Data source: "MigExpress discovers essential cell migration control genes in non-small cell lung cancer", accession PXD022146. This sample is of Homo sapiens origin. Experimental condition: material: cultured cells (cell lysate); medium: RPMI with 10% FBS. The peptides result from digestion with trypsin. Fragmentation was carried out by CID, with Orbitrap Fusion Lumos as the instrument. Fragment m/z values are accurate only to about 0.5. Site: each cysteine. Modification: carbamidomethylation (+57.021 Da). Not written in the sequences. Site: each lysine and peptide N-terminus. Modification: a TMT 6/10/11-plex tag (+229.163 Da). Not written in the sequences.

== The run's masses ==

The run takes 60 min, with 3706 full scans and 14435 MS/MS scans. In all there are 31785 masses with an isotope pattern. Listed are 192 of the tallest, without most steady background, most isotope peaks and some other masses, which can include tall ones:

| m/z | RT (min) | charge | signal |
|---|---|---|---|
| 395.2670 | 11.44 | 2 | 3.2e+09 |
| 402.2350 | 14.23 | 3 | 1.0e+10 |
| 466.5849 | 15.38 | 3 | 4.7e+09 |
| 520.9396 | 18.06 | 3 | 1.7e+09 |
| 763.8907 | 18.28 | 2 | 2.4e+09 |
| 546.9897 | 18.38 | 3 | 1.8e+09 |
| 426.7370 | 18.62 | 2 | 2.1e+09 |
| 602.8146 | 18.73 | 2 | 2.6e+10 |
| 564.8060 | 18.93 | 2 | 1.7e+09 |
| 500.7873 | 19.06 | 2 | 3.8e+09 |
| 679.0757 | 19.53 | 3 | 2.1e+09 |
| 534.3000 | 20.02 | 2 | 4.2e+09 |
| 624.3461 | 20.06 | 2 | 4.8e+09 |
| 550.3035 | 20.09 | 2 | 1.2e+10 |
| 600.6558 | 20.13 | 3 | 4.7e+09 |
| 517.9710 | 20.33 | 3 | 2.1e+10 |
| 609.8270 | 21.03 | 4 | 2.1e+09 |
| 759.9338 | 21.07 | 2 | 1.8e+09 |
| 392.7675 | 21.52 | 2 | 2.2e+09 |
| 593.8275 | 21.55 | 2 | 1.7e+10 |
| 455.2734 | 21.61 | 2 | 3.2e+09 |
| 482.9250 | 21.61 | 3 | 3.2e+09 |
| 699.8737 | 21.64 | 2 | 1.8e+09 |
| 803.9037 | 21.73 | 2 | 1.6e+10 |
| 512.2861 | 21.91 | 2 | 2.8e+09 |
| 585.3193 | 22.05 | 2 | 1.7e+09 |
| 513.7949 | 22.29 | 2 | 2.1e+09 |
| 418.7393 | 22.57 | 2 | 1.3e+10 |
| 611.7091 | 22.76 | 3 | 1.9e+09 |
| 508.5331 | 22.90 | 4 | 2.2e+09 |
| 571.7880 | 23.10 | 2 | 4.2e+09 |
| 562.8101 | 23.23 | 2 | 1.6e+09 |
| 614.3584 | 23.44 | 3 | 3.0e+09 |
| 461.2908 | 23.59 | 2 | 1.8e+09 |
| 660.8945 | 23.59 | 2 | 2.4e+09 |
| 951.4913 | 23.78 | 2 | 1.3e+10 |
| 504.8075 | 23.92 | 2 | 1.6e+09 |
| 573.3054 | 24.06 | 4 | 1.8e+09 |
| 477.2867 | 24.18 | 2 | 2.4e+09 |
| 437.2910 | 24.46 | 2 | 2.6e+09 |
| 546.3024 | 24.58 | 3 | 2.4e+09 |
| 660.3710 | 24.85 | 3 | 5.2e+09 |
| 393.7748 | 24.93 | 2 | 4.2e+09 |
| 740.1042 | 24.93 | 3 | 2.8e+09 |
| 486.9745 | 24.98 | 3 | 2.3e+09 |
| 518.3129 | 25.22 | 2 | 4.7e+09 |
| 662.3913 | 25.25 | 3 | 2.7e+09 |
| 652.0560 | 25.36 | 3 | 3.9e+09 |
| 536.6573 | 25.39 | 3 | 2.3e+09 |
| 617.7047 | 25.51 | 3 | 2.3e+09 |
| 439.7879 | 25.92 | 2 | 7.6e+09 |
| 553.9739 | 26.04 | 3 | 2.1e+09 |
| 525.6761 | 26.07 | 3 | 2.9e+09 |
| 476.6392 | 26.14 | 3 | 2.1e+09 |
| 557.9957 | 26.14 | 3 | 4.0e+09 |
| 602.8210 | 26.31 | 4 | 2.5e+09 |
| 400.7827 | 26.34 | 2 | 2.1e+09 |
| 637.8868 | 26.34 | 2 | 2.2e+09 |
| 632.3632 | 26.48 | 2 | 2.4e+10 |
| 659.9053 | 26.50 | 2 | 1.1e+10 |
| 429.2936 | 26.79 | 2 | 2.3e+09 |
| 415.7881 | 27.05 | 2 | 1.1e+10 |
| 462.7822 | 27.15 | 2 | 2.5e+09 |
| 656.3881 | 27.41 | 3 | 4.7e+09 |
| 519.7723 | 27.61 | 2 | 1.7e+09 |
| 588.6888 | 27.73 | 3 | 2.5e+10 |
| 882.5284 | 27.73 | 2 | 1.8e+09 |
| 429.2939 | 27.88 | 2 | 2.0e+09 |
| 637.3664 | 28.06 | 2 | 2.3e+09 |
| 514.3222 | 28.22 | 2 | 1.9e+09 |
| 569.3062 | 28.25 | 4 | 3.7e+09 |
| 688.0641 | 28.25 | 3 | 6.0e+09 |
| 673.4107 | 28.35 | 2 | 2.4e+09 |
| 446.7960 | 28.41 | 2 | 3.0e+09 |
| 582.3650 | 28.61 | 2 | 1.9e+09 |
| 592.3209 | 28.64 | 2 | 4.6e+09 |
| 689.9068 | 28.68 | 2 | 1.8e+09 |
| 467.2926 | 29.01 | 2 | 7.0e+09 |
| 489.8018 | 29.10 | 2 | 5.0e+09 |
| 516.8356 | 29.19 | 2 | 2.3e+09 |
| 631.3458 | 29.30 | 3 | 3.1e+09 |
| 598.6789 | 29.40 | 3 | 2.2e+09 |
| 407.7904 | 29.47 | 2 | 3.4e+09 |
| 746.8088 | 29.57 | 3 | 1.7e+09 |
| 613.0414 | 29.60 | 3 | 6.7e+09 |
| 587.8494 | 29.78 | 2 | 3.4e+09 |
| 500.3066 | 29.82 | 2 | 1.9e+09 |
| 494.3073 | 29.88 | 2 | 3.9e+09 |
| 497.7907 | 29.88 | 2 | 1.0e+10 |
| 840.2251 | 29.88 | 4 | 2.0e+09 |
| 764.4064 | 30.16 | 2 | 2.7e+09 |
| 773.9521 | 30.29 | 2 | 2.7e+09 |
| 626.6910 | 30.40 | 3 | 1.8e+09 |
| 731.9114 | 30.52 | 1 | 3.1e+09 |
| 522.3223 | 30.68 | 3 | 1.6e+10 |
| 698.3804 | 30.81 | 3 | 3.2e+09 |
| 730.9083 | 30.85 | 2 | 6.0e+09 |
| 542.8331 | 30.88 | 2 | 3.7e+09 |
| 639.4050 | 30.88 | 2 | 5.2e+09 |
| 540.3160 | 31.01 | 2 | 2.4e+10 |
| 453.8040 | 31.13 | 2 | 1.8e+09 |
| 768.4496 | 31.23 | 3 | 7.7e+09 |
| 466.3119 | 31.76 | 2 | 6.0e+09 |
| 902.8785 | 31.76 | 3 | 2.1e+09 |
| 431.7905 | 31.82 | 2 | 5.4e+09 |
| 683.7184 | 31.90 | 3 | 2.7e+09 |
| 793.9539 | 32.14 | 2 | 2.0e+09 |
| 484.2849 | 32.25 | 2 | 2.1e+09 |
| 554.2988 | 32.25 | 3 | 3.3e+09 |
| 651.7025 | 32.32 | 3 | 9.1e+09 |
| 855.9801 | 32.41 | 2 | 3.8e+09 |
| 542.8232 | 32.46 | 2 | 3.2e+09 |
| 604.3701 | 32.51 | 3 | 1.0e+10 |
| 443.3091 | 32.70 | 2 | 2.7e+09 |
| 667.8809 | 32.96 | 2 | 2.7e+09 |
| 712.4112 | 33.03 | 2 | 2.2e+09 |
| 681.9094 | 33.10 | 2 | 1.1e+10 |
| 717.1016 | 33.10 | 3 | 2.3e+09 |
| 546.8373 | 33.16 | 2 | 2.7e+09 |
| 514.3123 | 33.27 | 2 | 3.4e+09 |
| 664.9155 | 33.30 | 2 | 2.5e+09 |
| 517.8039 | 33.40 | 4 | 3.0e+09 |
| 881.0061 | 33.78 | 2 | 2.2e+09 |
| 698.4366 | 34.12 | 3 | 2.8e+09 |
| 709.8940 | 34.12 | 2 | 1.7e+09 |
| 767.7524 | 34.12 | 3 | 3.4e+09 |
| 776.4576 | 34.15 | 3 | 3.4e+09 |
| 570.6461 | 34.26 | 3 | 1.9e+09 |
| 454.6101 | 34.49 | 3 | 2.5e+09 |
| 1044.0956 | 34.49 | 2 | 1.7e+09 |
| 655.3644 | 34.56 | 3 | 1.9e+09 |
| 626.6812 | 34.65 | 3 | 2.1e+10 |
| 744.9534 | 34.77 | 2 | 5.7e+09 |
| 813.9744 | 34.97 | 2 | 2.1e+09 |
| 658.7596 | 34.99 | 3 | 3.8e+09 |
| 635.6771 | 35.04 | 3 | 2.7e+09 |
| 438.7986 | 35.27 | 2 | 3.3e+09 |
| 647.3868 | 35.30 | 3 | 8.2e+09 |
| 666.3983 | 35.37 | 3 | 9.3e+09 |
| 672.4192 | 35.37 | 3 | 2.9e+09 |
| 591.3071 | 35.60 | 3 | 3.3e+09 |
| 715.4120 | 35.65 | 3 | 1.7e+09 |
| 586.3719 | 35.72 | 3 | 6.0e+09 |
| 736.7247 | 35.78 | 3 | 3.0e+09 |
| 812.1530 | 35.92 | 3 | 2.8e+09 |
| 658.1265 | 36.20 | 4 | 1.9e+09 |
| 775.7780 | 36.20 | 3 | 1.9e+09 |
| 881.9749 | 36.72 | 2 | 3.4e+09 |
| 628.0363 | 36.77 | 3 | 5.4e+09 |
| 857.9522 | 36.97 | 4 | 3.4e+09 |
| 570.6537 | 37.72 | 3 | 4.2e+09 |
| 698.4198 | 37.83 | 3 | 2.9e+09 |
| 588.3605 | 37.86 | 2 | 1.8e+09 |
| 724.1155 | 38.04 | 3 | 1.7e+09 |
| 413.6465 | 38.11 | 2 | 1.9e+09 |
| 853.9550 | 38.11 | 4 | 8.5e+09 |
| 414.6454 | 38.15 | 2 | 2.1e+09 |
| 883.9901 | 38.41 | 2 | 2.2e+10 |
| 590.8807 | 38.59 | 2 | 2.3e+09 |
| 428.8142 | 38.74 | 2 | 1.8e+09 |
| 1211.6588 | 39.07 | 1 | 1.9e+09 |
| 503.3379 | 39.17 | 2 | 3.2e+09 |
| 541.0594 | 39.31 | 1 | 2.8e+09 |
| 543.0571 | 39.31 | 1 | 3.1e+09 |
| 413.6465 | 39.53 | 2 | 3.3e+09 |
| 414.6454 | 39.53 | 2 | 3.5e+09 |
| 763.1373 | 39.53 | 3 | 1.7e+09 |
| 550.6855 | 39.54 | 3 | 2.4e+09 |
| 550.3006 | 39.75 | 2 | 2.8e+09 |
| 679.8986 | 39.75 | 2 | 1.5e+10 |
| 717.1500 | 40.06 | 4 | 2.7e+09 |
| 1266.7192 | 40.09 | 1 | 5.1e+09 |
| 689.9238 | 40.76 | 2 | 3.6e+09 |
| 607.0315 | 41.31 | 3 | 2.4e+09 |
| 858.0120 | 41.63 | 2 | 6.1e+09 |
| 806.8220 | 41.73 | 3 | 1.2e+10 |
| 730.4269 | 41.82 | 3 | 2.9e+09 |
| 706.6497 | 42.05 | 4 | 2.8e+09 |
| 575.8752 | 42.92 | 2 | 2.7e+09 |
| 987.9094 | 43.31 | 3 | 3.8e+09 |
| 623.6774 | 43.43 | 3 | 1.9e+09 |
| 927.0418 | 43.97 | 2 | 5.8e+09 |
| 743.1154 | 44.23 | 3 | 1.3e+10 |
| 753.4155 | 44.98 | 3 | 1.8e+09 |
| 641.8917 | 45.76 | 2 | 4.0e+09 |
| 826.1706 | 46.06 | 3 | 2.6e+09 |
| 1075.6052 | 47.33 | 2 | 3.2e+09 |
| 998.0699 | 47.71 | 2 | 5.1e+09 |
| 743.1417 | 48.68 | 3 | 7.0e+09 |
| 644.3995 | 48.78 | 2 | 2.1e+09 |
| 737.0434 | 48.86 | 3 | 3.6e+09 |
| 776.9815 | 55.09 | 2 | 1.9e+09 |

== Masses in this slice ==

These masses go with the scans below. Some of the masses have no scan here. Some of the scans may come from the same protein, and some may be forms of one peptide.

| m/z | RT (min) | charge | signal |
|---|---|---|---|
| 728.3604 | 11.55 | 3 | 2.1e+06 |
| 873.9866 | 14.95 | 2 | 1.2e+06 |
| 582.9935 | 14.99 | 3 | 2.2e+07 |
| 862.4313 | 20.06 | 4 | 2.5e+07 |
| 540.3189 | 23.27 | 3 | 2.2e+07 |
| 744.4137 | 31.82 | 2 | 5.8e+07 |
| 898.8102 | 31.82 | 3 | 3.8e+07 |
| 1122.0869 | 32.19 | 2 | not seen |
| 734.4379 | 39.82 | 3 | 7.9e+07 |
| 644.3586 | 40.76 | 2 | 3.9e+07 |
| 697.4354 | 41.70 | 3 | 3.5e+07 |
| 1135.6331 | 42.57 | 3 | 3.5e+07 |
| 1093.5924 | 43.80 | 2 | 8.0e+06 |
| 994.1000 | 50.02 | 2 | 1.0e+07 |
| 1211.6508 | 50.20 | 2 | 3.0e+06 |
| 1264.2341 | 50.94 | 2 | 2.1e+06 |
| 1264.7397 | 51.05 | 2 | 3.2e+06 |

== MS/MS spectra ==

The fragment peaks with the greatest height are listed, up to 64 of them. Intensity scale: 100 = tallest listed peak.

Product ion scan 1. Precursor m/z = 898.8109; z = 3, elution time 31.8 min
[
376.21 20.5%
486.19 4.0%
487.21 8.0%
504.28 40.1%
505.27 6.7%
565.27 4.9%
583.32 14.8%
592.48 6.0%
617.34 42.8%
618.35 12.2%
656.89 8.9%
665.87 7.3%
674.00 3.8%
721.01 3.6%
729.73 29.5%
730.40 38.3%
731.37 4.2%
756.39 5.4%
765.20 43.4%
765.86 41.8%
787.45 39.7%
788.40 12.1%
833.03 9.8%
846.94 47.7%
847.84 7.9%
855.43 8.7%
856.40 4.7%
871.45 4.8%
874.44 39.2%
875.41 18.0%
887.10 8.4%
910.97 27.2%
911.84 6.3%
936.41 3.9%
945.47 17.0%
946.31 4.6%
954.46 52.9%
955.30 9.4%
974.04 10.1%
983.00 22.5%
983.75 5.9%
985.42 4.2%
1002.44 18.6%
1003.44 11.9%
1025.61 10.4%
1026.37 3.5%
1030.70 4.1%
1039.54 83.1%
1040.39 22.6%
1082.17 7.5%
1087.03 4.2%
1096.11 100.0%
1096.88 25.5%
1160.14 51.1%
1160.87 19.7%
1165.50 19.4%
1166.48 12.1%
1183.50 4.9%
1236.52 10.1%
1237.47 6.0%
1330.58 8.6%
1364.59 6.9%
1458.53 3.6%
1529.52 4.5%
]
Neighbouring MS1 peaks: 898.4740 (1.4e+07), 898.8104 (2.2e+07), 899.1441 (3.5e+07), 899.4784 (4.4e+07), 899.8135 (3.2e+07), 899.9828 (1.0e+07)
Peaks accounted for: y1 +K = 376.21 | y2 +Q = 504.28 | y3 +L = 617.34 | y4 +L = 730.40 | y5 +G = 787.45 | y6 +S = 874.44 | y7 +Q = 1002.44 | y9 +AY = 1236.52 | y10 +Q = 1364.59 | y13²⁺ +QTF = 871.45 | b3 +VHV = 565.27 | b10 = 1330.58 | b10²⁺ = 665.87 | b11 +Q = 1458.53 | b11²⁺ = 729.73 | b12 +A = 1529.52 | b12²⁺ = 765.20 | b13²⁺ +Y = 846.94 | b14²⁺ +Q = 910.97 | b16²⁺ +SG = 983.00 | b17²⁺ +L = 1039.54 | b18²⁺ +L = 1096.11 | b19²⁺ +Q = 1160.14 | y2-H2O = 486.19 | y2-NH3 = 487.21 | y10-H2O²⁺ = 674.00 | b7-H2O = 936.41 | b10-H2O²⁺ = 656.89 | b15-H2O²⁺ = 945.47 | b16-H2O²⁺ = 974.04 | b18-H2O²⁺ = 1087.03 | y8²⁺ or b9-H2O²⁺ = 583.32 | b15²⁺ or b7 = 954.46 | b9-H2O or y8 = 1165.50 | y2 isotope = 505.27 | y3 isotope = 618.35 | y4 isotope = 731.37 | y5 isotope = 788.40 | y6 isotope = 875.41 | y7 isotope = 1003.44 | y9 isotope = 1237.47
What it could be:
1. VHVGGCDQTFQAYQSGLLQK (0.99)
From: Thioredoxin reductase 3 (TXNRD3, Q86VQ6)

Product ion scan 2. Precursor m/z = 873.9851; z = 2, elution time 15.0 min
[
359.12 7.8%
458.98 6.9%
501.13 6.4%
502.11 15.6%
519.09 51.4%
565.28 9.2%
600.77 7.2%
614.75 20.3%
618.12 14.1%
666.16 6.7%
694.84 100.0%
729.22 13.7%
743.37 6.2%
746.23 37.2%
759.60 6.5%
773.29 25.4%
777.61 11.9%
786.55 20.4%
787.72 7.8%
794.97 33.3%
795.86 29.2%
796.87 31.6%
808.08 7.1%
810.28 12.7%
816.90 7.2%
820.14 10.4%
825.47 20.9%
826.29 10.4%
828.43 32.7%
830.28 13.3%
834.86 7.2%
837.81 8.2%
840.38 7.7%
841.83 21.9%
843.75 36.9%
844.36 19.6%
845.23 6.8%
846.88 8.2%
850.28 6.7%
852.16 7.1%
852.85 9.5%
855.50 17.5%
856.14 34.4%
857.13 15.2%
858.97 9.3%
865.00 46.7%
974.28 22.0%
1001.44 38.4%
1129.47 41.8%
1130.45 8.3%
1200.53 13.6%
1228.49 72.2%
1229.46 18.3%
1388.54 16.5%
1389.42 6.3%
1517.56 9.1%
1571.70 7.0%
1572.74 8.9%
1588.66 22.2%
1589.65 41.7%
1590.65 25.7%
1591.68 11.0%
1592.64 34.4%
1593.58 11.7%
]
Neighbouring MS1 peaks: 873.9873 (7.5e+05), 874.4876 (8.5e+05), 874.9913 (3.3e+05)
Peaks accounted for: y4 = 519.09 | y5 +V = 618.12 | y6 +Q = 746.23 | y8 +VE = 974.28 | y9²⁺ +K = 666.16 | y10 +G = 1388.54 | y10²⁺ = 694.84 | b1 +E = 359.12 | b3 +GK = 773.29 | b5 +VE = 1001.44 | b6 +Q = 1129.47 | b6²⁺ = 565.28 | b7 +V = 1228.49 | b7²⁺ = 614.75 | b9²⁺ +PC = 743.37 | b10 +S = 1572.74 | y4-NH3 = 502.11 | y6-NH3 = 729.22 | b4-NH3 = 855.50 | a4 = 844.36 | a7 = 1200.53 | parent-H2O²⁺ = 865.00 | b6 isotope = 1130.45 | b7 isotope = 1229.46 | y10 isotope = 1389.42
What it could be:
1. EGKVEQVPCSR (0.99)
From: Rab proteins geranylgeranyltransferase component A 2 (CHML, P26374)

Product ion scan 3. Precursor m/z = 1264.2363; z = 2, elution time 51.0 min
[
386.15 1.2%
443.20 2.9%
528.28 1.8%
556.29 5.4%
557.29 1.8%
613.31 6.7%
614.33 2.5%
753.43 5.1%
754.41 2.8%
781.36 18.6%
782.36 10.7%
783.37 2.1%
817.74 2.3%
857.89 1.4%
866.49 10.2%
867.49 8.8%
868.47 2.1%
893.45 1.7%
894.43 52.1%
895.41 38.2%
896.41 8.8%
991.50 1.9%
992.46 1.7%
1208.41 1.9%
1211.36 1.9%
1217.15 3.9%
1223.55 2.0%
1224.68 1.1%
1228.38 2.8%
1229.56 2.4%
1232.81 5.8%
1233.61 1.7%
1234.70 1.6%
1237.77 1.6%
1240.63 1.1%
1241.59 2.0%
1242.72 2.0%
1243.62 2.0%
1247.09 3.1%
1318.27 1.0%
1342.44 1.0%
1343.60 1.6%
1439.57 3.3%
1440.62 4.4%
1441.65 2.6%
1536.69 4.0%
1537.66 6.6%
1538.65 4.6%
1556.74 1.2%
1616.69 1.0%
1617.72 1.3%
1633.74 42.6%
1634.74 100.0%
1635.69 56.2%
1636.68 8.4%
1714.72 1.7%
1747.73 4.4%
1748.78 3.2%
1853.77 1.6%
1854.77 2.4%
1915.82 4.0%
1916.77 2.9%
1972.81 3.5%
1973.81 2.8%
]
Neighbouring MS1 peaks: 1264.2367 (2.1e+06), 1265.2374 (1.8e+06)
Peaks accounted for: y13 = 1439.57 | y14 +P = 1536.69 | y15 +P = 1633.74 | b2 +GV = 386.15 | b3 +G = 443.20 | b4 +L = 556.29 | b5 +G = 613.31 | b7 +PA = 781.36 | b8 +L = 894.43 | b9 +P = 991.50 | a7 = 753.43 | a8 = 866.49 | b4 isotope = 557.29 | b5 isotope = 614.33 | b7 isotope = 782.36 | b8 isotope = 895.41
What it could be:
1. GVGLGPALPPPPPYVILEEGGIR (0.90)
From: Testis-specific Y-encoded-like protein 2 (TSPYL2, Q9H2G4)

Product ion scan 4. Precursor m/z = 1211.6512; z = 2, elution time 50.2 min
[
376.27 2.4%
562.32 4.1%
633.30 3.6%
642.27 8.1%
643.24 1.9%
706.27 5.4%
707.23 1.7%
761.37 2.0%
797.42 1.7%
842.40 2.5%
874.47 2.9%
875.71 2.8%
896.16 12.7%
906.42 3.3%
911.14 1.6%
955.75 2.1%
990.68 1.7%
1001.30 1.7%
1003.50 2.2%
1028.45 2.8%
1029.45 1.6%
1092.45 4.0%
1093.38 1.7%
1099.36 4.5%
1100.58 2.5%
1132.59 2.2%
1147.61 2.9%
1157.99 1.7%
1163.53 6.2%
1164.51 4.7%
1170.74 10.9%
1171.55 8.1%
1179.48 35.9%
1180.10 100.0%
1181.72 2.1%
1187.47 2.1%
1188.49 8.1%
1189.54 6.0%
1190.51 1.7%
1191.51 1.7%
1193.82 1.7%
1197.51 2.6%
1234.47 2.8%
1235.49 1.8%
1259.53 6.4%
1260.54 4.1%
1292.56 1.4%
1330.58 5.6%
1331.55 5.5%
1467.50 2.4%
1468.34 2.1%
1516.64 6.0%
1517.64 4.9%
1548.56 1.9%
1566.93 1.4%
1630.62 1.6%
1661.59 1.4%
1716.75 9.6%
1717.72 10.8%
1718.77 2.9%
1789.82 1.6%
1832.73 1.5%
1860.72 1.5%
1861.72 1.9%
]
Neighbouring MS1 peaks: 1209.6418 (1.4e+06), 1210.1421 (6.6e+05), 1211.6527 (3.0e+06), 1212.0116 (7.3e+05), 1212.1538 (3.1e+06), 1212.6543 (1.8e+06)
Peaks accounted for: y1 +K = 376.27 | y2 +W = 562.32 | y3 +A = 633.30 | y4 +Q = 761.37 | y5 +L = 874.47 | y6 +E = 1003.50 | y8 +GQ = 1188.49 | y9 +A = 1259.53 | y10 +A = 1330.58 | y11 +W = 1516.64 | y13 +SL = 1716.75 | b4 = 706.27 | b6 +SL = 906.42 | b7 +W = 1092.45 | b8 +A = 1163.53 | b9 +A = 1234.47 | b14 = 1789.82 | b4 isotope = 707.23 | b7 isotope = 1093.38 | b8 isotope = 1164.51 | y8 isotope = 1189.54 | b9 isotope = 1235.49 | y9 isotope = 1260.54 | y10 isotope = 1331.55 | y11 isotope = 1517.64 | y13 isotope = 1717.72
What it could be:
1. TM[Oxidation]LDSLWAAGQELQAWK (0.99)
From: Triokinase/FMN cyclase (TKFC, Q3LXA3)

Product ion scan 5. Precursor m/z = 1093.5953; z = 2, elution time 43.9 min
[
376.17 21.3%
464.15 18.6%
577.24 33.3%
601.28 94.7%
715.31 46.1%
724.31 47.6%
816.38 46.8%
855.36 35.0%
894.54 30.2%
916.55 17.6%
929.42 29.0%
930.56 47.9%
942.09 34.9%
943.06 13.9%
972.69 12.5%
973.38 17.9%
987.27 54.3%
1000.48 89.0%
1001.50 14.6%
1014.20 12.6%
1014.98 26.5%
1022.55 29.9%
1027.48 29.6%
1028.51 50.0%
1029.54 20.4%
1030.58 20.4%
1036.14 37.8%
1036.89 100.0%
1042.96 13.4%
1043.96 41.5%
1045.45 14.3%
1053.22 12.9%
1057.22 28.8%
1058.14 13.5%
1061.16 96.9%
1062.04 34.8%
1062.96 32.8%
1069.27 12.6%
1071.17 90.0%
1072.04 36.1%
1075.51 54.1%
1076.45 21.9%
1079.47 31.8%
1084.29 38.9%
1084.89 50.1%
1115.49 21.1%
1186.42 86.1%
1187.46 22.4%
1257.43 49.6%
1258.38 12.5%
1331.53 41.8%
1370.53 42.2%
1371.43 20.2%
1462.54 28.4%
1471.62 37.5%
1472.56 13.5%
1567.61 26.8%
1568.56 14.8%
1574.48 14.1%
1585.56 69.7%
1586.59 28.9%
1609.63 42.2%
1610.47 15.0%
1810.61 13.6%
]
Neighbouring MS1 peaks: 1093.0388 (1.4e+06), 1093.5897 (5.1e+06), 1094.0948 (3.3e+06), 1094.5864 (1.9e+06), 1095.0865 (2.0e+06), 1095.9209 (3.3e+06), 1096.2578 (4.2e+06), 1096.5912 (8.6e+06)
Peaks accounted for: y1 +K = 376.17 | y3 +PQ = 601.28 | y4 +N = 715.31 | y5 +T = 816.38 | y6 +L = 929.42 | y7 +A = 1000.48 | y8 +D = 1115.49 | y10 +SE = 1331.53 | y11 +M = 1462.54 | y12 +F = 1609.63 | b2 +SF = 464.15 | b3 +I = 577.24 | b4 +F = 724.31 | b5 +M = 855.36 | b8 +SED = 1186.42 | b9 +A = 1257.43 | b10 +L = 1370.53 | b11 +T = 1471.62 | b12 +N = 1585.56 | b12-H2O = 1567.61 | parent-H2O²⁺ = 1084.29 | y7 isotope = 1001.50 | b8 isotope = 1187.46 | b9 isotope = 1258.38 | b10 isotope = 1371.43 | b11 isotope = 1472.56 | b12-H2O isotope = 1568.56 | b12 isotope = 1586.59 | y12 isotope = 1610.47
What it could be:
1. SFIFMSEDALTNPQK (0.90)
From: Cotranscriptional regulator ARB2A (ARB2A, Q8WUF8)

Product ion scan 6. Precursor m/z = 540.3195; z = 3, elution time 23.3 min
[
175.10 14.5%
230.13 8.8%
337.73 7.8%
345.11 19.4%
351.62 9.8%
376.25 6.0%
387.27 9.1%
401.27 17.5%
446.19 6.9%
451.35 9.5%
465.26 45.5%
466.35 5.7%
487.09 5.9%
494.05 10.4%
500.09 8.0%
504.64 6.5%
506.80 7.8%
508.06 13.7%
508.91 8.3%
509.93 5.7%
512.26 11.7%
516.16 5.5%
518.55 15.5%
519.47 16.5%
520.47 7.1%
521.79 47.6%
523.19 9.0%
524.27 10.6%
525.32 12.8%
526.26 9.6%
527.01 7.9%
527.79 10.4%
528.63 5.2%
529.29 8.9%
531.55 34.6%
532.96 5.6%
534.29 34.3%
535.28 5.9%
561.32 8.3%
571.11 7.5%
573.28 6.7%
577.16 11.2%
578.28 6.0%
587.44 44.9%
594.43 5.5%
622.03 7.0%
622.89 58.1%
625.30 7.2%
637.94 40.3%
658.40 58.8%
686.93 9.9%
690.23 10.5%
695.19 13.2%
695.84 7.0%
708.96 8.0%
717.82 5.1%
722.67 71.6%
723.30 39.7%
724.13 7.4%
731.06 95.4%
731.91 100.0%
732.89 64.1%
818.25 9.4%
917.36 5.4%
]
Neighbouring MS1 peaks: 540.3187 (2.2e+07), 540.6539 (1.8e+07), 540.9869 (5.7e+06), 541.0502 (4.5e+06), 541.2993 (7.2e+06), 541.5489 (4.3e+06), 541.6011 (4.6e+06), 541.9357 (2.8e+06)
Peaks accounted for: y1 +R = 175.10 | y4 +AAE = 446.19 | y5 +M = 577.16 | y6 +L = 690.23 | y7 +Q = 818.25 | y8 +V = 917.36 | y9²⁺ +K = 637.94 | b1 +D = 345.11 | b2²⁺ +K = 351.62 | b4²⁺ +VQ = 465.26 | b5²⁺ +L = 521.79 | b6²⁺ +M = 587.44 | b7²⁺ +A = 622.89 | b8²⁺ +A = 658.40 | b9²⁺ +E = 722.67 | b3²⁺ or y7-NH3²⁺ = 401.27 | parent-H2O³⁺ = 534.29
What it could be:
1. DKVQLMAAER (0.99)
From: E3 ubiquitin-protein ligase BRE1B (RNF40, O75150)

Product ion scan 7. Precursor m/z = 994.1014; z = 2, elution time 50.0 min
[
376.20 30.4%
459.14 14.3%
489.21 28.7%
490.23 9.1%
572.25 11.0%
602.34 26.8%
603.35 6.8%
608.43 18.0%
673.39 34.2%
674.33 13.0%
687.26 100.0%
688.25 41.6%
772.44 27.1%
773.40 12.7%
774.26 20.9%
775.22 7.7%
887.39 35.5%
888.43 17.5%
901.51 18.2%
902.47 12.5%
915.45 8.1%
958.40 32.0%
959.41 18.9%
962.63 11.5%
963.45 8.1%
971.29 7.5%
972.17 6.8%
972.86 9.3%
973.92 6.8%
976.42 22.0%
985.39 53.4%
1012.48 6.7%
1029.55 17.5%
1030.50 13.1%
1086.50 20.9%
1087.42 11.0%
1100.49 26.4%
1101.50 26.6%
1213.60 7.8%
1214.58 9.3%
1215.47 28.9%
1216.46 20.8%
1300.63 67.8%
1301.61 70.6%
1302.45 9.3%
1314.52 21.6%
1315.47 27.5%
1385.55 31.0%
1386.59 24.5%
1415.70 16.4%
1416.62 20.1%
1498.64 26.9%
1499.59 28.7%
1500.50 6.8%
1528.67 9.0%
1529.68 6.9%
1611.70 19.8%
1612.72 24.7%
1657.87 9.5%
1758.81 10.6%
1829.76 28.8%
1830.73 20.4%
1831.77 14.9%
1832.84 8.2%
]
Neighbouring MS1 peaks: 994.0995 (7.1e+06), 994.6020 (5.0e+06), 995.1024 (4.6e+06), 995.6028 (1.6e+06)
Peaks accounted for: y1 +K = 376.20 | y10 = 1300.63 | y11 +D = 1415.70 | y12 +L = 1528.67 | b2 +TQ = 459.14 | b3 +L = 572.25 | b4 +D = 687.26 | b6 +EA = 887.39 | b8 +RG = 1100.49 | b9 +L = 1213.60 | b13 = 1611.70 | parent-H2O²⁺ = 985.39 | b4 isotope = 688.25 | b6 isotope = 888.43 | y12 isotope = 1529.68 | b13 isotope = 1612.72
What it could be:
1. TQLDEARGLLLATK (0.90)
From: E3 ubiquitin-protein ligase BRE1B (RNF40, O75150)

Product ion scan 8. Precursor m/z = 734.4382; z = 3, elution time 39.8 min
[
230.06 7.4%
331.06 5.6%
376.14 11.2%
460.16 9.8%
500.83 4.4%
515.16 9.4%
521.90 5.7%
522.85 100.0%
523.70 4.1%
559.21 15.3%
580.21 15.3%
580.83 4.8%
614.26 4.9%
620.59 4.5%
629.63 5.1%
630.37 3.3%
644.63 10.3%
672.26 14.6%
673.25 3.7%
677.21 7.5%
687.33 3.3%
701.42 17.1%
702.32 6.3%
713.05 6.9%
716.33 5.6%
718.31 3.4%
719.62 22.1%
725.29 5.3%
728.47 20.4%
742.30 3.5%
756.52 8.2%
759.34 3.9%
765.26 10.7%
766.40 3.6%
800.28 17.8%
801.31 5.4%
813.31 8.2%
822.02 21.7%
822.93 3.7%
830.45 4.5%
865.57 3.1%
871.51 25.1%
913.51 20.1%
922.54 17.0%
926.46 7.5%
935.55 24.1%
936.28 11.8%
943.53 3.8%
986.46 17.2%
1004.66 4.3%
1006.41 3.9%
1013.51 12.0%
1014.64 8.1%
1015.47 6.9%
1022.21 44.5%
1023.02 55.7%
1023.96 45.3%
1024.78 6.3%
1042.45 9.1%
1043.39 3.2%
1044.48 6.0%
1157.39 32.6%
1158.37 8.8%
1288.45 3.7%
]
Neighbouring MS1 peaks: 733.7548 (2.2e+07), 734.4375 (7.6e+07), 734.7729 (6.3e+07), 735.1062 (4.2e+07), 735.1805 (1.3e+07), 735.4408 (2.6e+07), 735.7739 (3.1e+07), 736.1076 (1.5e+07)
Peaks accounted for: y1 +K = 376.14 | y4 +QVR = 759.34 | y5 +A = 830.45 | y6 +L = 943.53 | y7 +T = 1044.48 | y7²⁺ = 522.85 | y8²⁺ +D = 580.21 | y9²⁺ +E = 644.63 | y10²⁺ +L = 701.42 | y11²⁺ +Q = 765.26 | y12²⁺ +I = 822.02 | y13²⁺ +V = 871.51 | y14²⁺ +E = 936.28 | b1 +T = 331.06 | b2 +E = 460.16 | b3 +V = 559.21 | b4 +I = 672.26 | b5 +Q = 800.28 | b7 +LE = 1042.45 | b7²⁺ = 521.90 | b8 +D = 1157.39 | b9²⁺ +T = 629.63 | y2-NH3 = 515.16 | y3-NH3 = 614.26 | y4-NH3 = 742.30 | y6-NH3 = 926.46 | y11-H2O²⁺ = 756.52 | b10-H2O²⁺ = 677.21 | b6 or b14²⁺ = 913.51 | parent-H2O³⁺ = 728.47 | b4 isotope = 673.25 | b5 isotope = 801.31 | b7 isotope = 1043.39 | b8 isotope = 1158.37
What it could be:
1. TEVIQLEDTLAQVRK (0.99)
From: E3 ubiquitin-protein ligase BRE1B (RNF40, O75150) (or a close relative)

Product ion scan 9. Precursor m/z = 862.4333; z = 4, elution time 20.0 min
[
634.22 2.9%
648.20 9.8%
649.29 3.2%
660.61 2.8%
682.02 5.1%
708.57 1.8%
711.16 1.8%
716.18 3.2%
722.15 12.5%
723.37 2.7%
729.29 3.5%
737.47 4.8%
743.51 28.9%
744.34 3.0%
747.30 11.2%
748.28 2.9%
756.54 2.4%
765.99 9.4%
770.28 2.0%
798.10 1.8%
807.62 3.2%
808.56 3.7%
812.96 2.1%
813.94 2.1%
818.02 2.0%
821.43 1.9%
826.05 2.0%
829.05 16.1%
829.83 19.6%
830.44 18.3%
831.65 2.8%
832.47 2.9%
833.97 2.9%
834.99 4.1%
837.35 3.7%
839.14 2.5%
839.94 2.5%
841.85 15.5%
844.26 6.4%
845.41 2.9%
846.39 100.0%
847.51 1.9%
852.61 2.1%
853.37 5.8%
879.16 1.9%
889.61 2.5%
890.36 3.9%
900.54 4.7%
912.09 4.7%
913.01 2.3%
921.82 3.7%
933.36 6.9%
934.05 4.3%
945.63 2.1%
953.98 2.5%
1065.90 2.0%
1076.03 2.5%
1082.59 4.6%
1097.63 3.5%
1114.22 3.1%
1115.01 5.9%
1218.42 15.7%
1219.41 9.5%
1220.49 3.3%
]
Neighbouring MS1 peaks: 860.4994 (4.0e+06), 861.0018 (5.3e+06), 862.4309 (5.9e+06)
Peaks accounted for: nothing assigned
What it could be: none found

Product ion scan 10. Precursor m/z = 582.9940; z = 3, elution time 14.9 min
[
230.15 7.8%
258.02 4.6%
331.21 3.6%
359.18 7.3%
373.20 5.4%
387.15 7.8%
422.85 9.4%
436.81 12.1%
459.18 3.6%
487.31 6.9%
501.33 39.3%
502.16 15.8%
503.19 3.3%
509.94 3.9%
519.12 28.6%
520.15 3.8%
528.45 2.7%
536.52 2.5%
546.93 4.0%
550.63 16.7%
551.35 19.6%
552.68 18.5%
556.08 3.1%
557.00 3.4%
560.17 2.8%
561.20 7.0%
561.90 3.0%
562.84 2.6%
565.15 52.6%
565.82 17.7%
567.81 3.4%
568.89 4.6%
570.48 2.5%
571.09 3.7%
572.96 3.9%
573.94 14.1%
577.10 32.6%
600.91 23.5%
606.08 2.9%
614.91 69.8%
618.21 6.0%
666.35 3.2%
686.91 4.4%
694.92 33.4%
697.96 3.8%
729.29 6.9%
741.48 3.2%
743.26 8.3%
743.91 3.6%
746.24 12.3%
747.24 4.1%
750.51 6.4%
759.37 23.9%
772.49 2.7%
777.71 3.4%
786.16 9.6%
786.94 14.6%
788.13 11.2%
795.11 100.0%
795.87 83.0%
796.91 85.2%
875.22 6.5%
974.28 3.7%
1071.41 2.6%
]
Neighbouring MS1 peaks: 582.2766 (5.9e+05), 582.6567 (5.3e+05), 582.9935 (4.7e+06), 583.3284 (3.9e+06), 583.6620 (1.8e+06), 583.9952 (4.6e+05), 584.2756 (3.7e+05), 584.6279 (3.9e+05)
The same neutral mass as scan 2, at another charge and at about the same time. Recurring here: scan 2's b6²⁺, b7²⁺, b9²⁺, y4, y5, y6, y9²⁺ and y10²⁺.
Peaks accounted for: y4 = 519.12 | y5 +V = 618.21 | y6 +Q = 746.24 | y9²⁺ +KVE = 666.35 | y10²⁺ +G = 694.92 | b1 +E = 359.18 | b4²⁺ +GKV = 436.81 | b5²⁺ +E = 501.33 | b6²⁺ +Q = 565.15 | b7²⁺ +V = 614.91 | b9²⁺ +PC = 743.26 | b10²⁺ +S = 786.94 | a1 = 331.21 | parent-H2O³⁺ = 577.10 | y4 isotope = 520.15 | y6 isotope = 747.24
What it could be:
1. EGKVEQVPCSR (0.99)
From: Rab proteins geranylgeranyltransferase component A 2 (CHML, P26374)

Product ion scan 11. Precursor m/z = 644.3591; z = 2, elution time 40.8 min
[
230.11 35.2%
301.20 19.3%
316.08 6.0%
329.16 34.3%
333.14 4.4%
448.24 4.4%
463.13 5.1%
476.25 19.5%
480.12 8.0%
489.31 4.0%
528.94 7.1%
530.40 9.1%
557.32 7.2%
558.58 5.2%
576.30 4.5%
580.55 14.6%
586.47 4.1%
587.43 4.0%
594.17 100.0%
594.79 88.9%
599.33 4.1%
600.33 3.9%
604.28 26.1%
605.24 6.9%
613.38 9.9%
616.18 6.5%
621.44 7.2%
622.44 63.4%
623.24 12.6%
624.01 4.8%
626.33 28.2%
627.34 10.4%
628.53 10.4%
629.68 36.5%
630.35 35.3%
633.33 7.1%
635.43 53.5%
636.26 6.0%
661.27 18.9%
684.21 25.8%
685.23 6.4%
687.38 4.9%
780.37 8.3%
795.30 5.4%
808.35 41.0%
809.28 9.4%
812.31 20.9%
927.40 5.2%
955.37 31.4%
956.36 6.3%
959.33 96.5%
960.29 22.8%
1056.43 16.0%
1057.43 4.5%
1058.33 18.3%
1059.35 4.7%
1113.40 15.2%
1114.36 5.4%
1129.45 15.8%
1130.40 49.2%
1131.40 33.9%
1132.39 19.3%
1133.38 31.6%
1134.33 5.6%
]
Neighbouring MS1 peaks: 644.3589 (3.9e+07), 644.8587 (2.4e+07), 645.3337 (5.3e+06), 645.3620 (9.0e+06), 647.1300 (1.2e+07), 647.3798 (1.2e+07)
Peaks accounted for: y3 +TGR = 333.14 | y6 +GFF = 684.21 | y7 +Q = 812.31 | y8 +F = 959.33 | b1 +V = 329.16 | b2 +F = 476.25 | b3 +Q = 604.28 | b4 +G = 661.27 | b5 +F = 808.35 | b6 +F = 955.37 | b7 +T = 1056.43 | b8 +G = 1113.40 | y3-NH3 = 316.08 | y4-NH3 = 463.13 | y7-NH3 = 795.30 | a1 = 301.20 | a2 = 448.24 | a3 = 576.30 | a4 = 633.33 | a5 = 780.37 | a6 = 927.40 | parent-H2O²⁺ = 635.43 | b3 isotope = 605.24 | y6 isotope = 685.23 | b5 isotope = 809.28 | b6 isotope = 956.36 | y8 isotope = 960.29 | b7 isotope = 1057.43 | b8 isotope = 1114.36
What it could be:
1. VFQGFFTGR (0.99)
From: Kinesin-like protein KIF20A (KIF20A, O95235)

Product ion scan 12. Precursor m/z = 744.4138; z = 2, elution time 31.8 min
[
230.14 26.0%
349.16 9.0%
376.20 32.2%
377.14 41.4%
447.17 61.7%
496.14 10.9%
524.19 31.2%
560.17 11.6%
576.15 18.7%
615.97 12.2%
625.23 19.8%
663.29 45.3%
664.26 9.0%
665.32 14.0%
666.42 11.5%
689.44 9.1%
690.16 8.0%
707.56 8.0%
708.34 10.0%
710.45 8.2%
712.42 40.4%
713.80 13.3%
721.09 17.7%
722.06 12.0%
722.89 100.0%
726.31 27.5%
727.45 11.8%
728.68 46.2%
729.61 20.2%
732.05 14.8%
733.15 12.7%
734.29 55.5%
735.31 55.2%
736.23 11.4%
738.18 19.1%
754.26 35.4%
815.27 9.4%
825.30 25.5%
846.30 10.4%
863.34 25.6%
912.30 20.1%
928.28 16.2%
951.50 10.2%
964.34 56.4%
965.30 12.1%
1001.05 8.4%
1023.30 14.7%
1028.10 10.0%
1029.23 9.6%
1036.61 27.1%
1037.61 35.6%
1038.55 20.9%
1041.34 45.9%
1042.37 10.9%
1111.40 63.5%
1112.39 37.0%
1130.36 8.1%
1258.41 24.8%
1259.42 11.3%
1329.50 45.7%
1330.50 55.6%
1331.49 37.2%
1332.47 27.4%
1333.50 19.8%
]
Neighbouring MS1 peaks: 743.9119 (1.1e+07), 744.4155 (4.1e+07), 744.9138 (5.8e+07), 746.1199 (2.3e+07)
Peaks accounted for: y1 +K = 376.20 | y2 +A = 447.17 | y3 +E = 576.15 | y4 +S = 663.29 | y5 +A = 734.29 | y6 +E = 863.34 | y7 +T = 964.34 | y8 +F = 1111.40 | b1 +F = 377.14 | b2 +F = 524.19 | b3 +T = 625.23 | b4 +E = 754.26 | b5 +A = 825.30 | b6 +S = 912.30 | b7 +E = 1041.34 | y6-NH3 = 846.30 | b7-H2O = 1023.30 | a1 = 349.16 | a2 = 496.14 | a4 = 726.31 | y4 isotope = 664.26 | y7 isotope = 965.30 | b7 isotope = 1042.37
What it could be:
1. FFTEASEAK (0.99)
From: Cotranscriptional regulator ARB2A (ARB2A, Q8WUF8)

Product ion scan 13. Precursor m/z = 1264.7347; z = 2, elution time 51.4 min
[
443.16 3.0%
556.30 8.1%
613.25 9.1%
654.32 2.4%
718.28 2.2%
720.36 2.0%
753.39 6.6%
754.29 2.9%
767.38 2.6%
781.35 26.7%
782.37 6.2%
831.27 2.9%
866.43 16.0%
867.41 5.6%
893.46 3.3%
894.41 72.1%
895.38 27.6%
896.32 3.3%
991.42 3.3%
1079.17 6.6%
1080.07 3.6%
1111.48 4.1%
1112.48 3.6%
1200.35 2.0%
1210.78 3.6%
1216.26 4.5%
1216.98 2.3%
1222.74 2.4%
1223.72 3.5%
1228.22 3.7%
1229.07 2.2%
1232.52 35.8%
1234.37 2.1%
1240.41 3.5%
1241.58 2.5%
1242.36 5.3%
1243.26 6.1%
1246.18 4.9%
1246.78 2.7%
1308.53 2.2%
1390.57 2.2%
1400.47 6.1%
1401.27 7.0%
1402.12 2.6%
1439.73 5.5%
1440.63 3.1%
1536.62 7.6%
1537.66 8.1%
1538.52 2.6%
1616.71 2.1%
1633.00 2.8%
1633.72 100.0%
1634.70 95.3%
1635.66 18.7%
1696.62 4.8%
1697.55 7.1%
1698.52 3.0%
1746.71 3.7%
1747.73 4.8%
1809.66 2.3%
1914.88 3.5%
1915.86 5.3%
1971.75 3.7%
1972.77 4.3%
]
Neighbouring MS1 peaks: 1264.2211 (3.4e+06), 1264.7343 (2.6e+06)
Peaks accounted for: y13 = 1439.73 | y13²⁺ = 720.36 | y14 +P = 1536.62 | y15 +P = 1633.72 | y18 +PAL = 1914.88 | b3 +GVG = 443.16 | b4 +L = 556.30 | b5 +G = 613.25 | b7 +PA = 781.35 | b8 +L = 894.41 | b9 +P = 991.42 | y15-NH3 = 1616.71 | a7 = 753.39 | a8 = 866.43 | b7 isotope = 782.37 | b8 isotope = 895.38 | y13 isotope = 1440.63 | y14 isotope = 1537.66 | y15 isotope = 1634.70
What it could be:
1. GVGLGPALPPPPPYVILEEGGIR with an M+1 precursor (0.90)
From: Testis-specific Y-encoded-like protein 2 (TSPYL2, Q9H2G4)

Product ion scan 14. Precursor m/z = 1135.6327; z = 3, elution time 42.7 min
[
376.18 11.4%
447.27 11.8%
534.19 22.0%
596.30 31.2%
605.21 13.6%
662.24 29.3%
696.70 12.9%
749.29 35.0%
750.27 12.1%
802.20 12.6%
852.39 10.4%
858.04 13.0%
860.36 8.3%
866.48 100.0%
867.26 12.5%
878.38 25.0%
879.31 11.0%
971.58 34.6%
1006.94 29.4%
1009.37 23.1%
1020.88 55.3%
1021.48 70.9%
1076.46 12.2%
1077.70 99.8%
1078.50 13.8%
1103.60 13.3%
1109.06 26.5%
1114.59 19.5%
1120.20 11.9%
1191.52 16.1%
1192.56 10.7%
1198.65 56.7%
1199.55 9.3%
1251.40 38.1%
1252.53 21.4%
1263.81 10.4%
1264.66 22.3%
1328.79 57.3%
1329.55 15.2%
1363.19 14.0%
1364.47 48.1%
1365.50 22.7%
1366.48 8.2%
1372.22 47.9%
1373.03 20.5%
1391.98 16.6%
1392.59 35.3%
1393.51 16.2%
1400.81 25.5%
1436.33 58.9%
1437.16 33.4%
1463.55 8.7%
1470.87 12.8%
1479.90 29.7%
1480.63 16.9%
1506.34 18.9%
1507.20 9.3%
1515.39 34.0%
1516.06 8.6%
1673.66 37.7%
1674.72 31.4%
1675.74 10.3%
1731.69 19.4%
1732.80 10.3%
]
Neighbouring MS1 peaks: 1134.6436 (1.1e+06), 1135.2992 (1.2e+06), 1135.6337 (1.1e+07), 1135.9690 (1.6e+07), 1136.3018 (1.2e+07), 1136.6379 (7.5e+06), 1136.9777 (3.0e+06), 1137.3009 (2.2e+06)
Peaks accounted for: y1 +K = 376.18 | y2 +A = 447.27 | y3 +S = 534.19 | y4 +A = 605.21 | y5 +G = 662.24 | y6 +S = 749.29 | y7 +E = 878.38 | y8 +M = 1009.37 | y10 +LE = 1251.40 | y11 +I = 1364.47 | y12 +V = 1463.55 | y14 +PL = 1673.66 | y17²⁺ +PNQ = 1006.94 | b5 = 1076.46 | b6 +D = 1191.52 | b6²⁺ = 596.30 | b8 +SN = 1392.59 | b8²⁺ = 696.70 | b10²⁺ +PN = 802.20 | b11 +Q = 1731.69 | b11²⁺ = 866.48 | b13²⁺ +PL = 971.58 | b14²⁺ +V = 1021.48 | b15²⁺ +I = 1077.70 | b17²⁺ +LE = 1198.65 | b18²⁺ +M = 1264.66 | b19²⁺ +E = 1328.79 | b20²⁺ +S = 1372.22 | b21²⁺ +G = 1400.81 | b22²⁺ +A = 1436.33 | b23²⁺ +S = 1479.90 | b24²⁺ +A = 1515.39 | y7-H2O = 860.36 | b20-H2O²⁺ = 1363.19 | b23-H2O²⁺ = 1470.87 | b24-H2O²⁺ = 1506.34 | y6 isotope = 750.27 | y7 isotope = 879.31 | b6 isotope = 1192.56 | y10 isotope = 1252.53 | y11 isotope = 1365.50 | b8 isotope = 1393.51 | y14 isotope = 1674.72 | b11 isotope = 1732.80
What it could be:
1. TKQFIDSNPNQPLVILEMESGASAK (0.99)
From: Alanine--tRNA ligase, cytoplasmic (AARS1, P49588)

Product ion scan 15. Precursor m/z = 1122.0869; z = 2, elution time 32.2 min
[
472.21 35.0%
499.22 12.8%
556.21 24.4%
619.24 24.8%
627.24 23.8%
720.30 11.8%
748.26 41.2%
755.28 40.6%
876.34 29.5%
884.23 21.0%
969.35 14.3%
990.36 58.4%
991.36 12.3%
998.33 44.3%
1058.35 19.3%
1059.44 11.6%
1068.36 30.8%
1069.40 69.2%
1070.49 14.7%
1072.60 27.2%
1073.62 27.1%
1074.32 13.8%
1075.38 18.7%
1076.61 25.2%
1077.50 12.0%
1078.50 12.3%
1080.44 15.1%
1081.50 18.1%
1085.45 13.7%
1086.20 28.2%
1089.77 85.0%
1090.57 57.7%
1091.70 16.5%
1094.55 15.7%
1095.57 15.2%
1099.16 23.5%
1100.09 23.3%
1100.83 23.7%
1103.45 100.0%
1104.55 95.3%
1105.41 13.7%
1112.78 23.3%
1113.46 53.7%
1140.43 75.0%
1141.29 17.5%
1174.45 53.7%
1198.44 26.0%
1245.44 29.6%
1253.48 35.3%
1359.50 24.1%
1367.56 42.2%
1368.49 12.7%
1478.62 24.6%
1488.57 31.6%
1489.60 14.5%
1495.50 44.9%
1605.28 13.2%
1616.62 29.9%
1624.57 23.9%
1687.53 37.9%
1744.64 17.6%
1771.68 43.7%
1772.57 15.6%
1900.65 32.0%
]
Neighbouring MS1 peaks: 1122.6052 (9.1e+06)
Peaks accounted for: y4 = 499.22 | y5 +G = 556.21 | y6 +A = 627.24 | y7 +Q = 755.28 | y8 +E = 884.23 | y9 +N = 998.33 | y10 +A = 1069.40 | y11 +A = 1140.43 | y12 +L = 1253.48 | y13 +N = 1367.56 | y14 +Q = 1495.50 | y15 +E = 1624.57 | y16 +F = 1771.68 | y17 +E = 1900.65 | b2 +IE = 472.21 | b3 +F = 619.24 | b4 +E = 748.26 | b5 +Q = 876.34 | b6 +N = 990.36 | b7 +L = 1103.45 | b8 +A = 1174.45 | b9 +A = 1245.44 | b10 +N = 1359.50 | b11 +E = 1488.57 | b12 +Q = 1616.62 | b14 +AG = 1744.64 | y14-NH3 = 1478.62 | b7-H2O = 1085.45 | a4 = 720.30 | a7 = 1075.38 | parent-H2O²⁺ = 1113.46 | b6 isotope = 991.36 | y10 isotope = 1070.49 | y11 isotope = 1141.29 | y13 isotope = 1368.49 | b11 isotope = 1489.60 | y16 isotope = 1772.57
What it could be:
1. IEFEQNLAANEQAGPINR (0.99)
From: E3 ubiquitin-protein ligase BRE1B (RNF40, O75150)

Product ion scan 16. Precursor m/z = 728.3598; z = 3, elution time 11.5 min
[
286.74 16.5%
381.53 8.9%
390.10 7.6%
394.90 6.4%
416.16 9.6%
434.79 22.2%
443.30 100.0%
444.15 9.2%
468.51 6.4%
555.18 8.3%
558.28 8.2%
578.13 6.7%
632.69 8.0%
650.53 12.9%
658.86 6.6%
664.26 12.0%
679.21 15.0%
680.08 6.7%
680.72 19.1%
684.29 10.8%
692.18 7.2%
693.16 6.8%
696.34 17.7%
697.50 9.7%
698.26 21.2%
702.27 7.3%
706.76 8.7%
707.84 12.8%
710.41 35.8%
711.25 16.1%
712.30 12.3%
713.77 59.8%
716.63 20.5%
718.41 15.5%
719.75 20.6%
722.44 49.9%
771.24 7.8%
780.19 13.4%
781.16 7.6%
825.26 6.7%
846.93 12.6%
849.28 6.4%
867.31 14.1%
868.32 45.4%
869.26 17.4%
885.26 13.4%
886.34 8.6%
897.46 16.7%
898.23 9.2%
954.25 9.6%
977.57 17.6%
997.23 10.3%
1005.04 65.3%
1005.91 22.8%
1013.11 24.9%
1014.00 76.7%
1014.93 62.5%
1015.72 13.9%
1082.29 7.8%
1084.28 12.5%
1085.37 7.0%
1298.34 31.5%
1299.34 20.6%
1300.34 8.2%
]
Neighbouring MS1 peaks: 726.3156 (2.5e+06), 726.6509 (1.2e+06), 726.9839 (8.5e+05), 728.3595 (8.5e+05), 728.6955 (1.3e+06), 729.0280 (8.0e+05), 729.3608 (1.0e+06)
Peaks accounted for: y4²⁺ = 286.74 | y6²⁺ +SE = 394.90 | y7 +P = 885.26 | y7²⁺ = 443.30 | y11²⁺ = 658.86 | y12²⁺ +S = 702.27 | y15²⁺ +STT = 846.93 | y16²⁺ +T = 897.46 | b1 +C = 390.10 | b3 +TS = 578.13 | b4 +T = 679.21 | b5 +T = 780.19 | b6 +S = 867.31 | b7 +S = 954.25 | b8 +Q = 1082.29 | b10 +SE = 1298.34 | b11²⁺ +P = 698.26 | b16²⁺ = 1005.04 | y4-NH3 = 555.18 | y5-NH3 = 684.29 | y6-NH3 = 771.24 | y7-NH3 = 868.32 | b6-H2O = 849.28 | parent-H2O³⁺ = 722.44 | b4 isotope = 680.08 | b5 isotope = 781.16 | y7-NH3 isotope = 869.26 | y7 isotope = 886.34 | b10 isotope = 1299.34
What it could be:
1. CTSTTSSQSEPSEQLRR (0.99)
From: Helicase ARIP4 (RAD54L2, Q9Y4B4)

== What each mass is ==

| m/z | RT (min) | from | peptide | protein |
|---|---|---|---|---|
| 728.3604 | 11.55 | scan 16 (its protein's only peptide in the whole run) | CTSTTSSQSEPSEQLRR | RAD54L2 (rests on one peptide) |
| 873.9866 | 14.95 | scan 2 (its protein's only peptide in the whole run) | EGKVEQVPCSR | CHML (rests on one peptide) |
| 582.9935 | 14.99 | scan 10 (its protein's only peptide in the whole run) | EGKVEQVPCSR | CHML (rests on one peptide) |
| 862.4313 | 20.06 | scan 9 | not assigned | - |
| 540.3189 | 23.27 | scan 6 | DKVQLMAAER | RNF40 |
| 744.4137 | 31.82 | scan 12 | FFTEASEAK | ARB2A |
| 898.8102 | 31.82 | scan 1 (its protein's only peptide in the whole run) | VHVGGCDQTFQAYQSGLLQK | TXNRD3 (rests on one peptide) |
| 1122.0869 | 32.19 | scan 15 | IEFEQNLAANEQAGPINR | RNF40 |
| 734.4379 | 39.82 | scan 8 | TEVIQLEDTLAQVRK | RNF40 (or a close relative) |
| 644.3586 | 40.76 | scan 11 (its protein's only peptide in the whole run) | VFQGFFTGR | KIF20A (rests on one peptide) |
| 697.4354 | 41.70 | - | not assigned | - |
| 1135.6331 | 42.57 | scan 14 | TKQFIDSNPNQPLVILEMESGASAK | AARS1 |
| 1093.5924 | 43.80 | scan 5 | SFIFMSEDALTNPQK | ARB2A |
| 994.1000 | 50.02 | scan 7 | TQLDEARGLLLATK | RNF40 |
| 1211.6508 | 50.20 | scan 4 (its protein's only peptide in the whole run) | TM[Oxidation]LDSLWAAGQELQAWK | TKFC (rests on one peptide) |
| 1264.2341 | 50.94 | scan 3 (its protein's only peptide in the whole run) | GVGLGPALPPPPPYVILEEGGIR | TSPYL2 (rests on one peptide) |
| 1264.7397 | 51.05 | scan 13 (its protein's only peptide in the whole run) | GVGLGPALPPPPPYVILEEGGIR with an M+1 precursor | TSPYL2 (rests on one peptide) |

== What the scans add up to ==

- Scans 5 and 12: 2 peptides of Cotranscriptional regulator ARB2A (ARB2A, Q8WUF8). These scans cover residues 135-149 and 388-396 of its 416 residues.
- Scans 6, 7, 8 and 15: 4 peptides of E3 ubiquitin-protein ligase BRE1B (RNF40, O75150). These scans cover residues 407-420, 443-457, 464-481 and 685-694 of its 1001 residues. 1 of the peptides could also come from a close relative.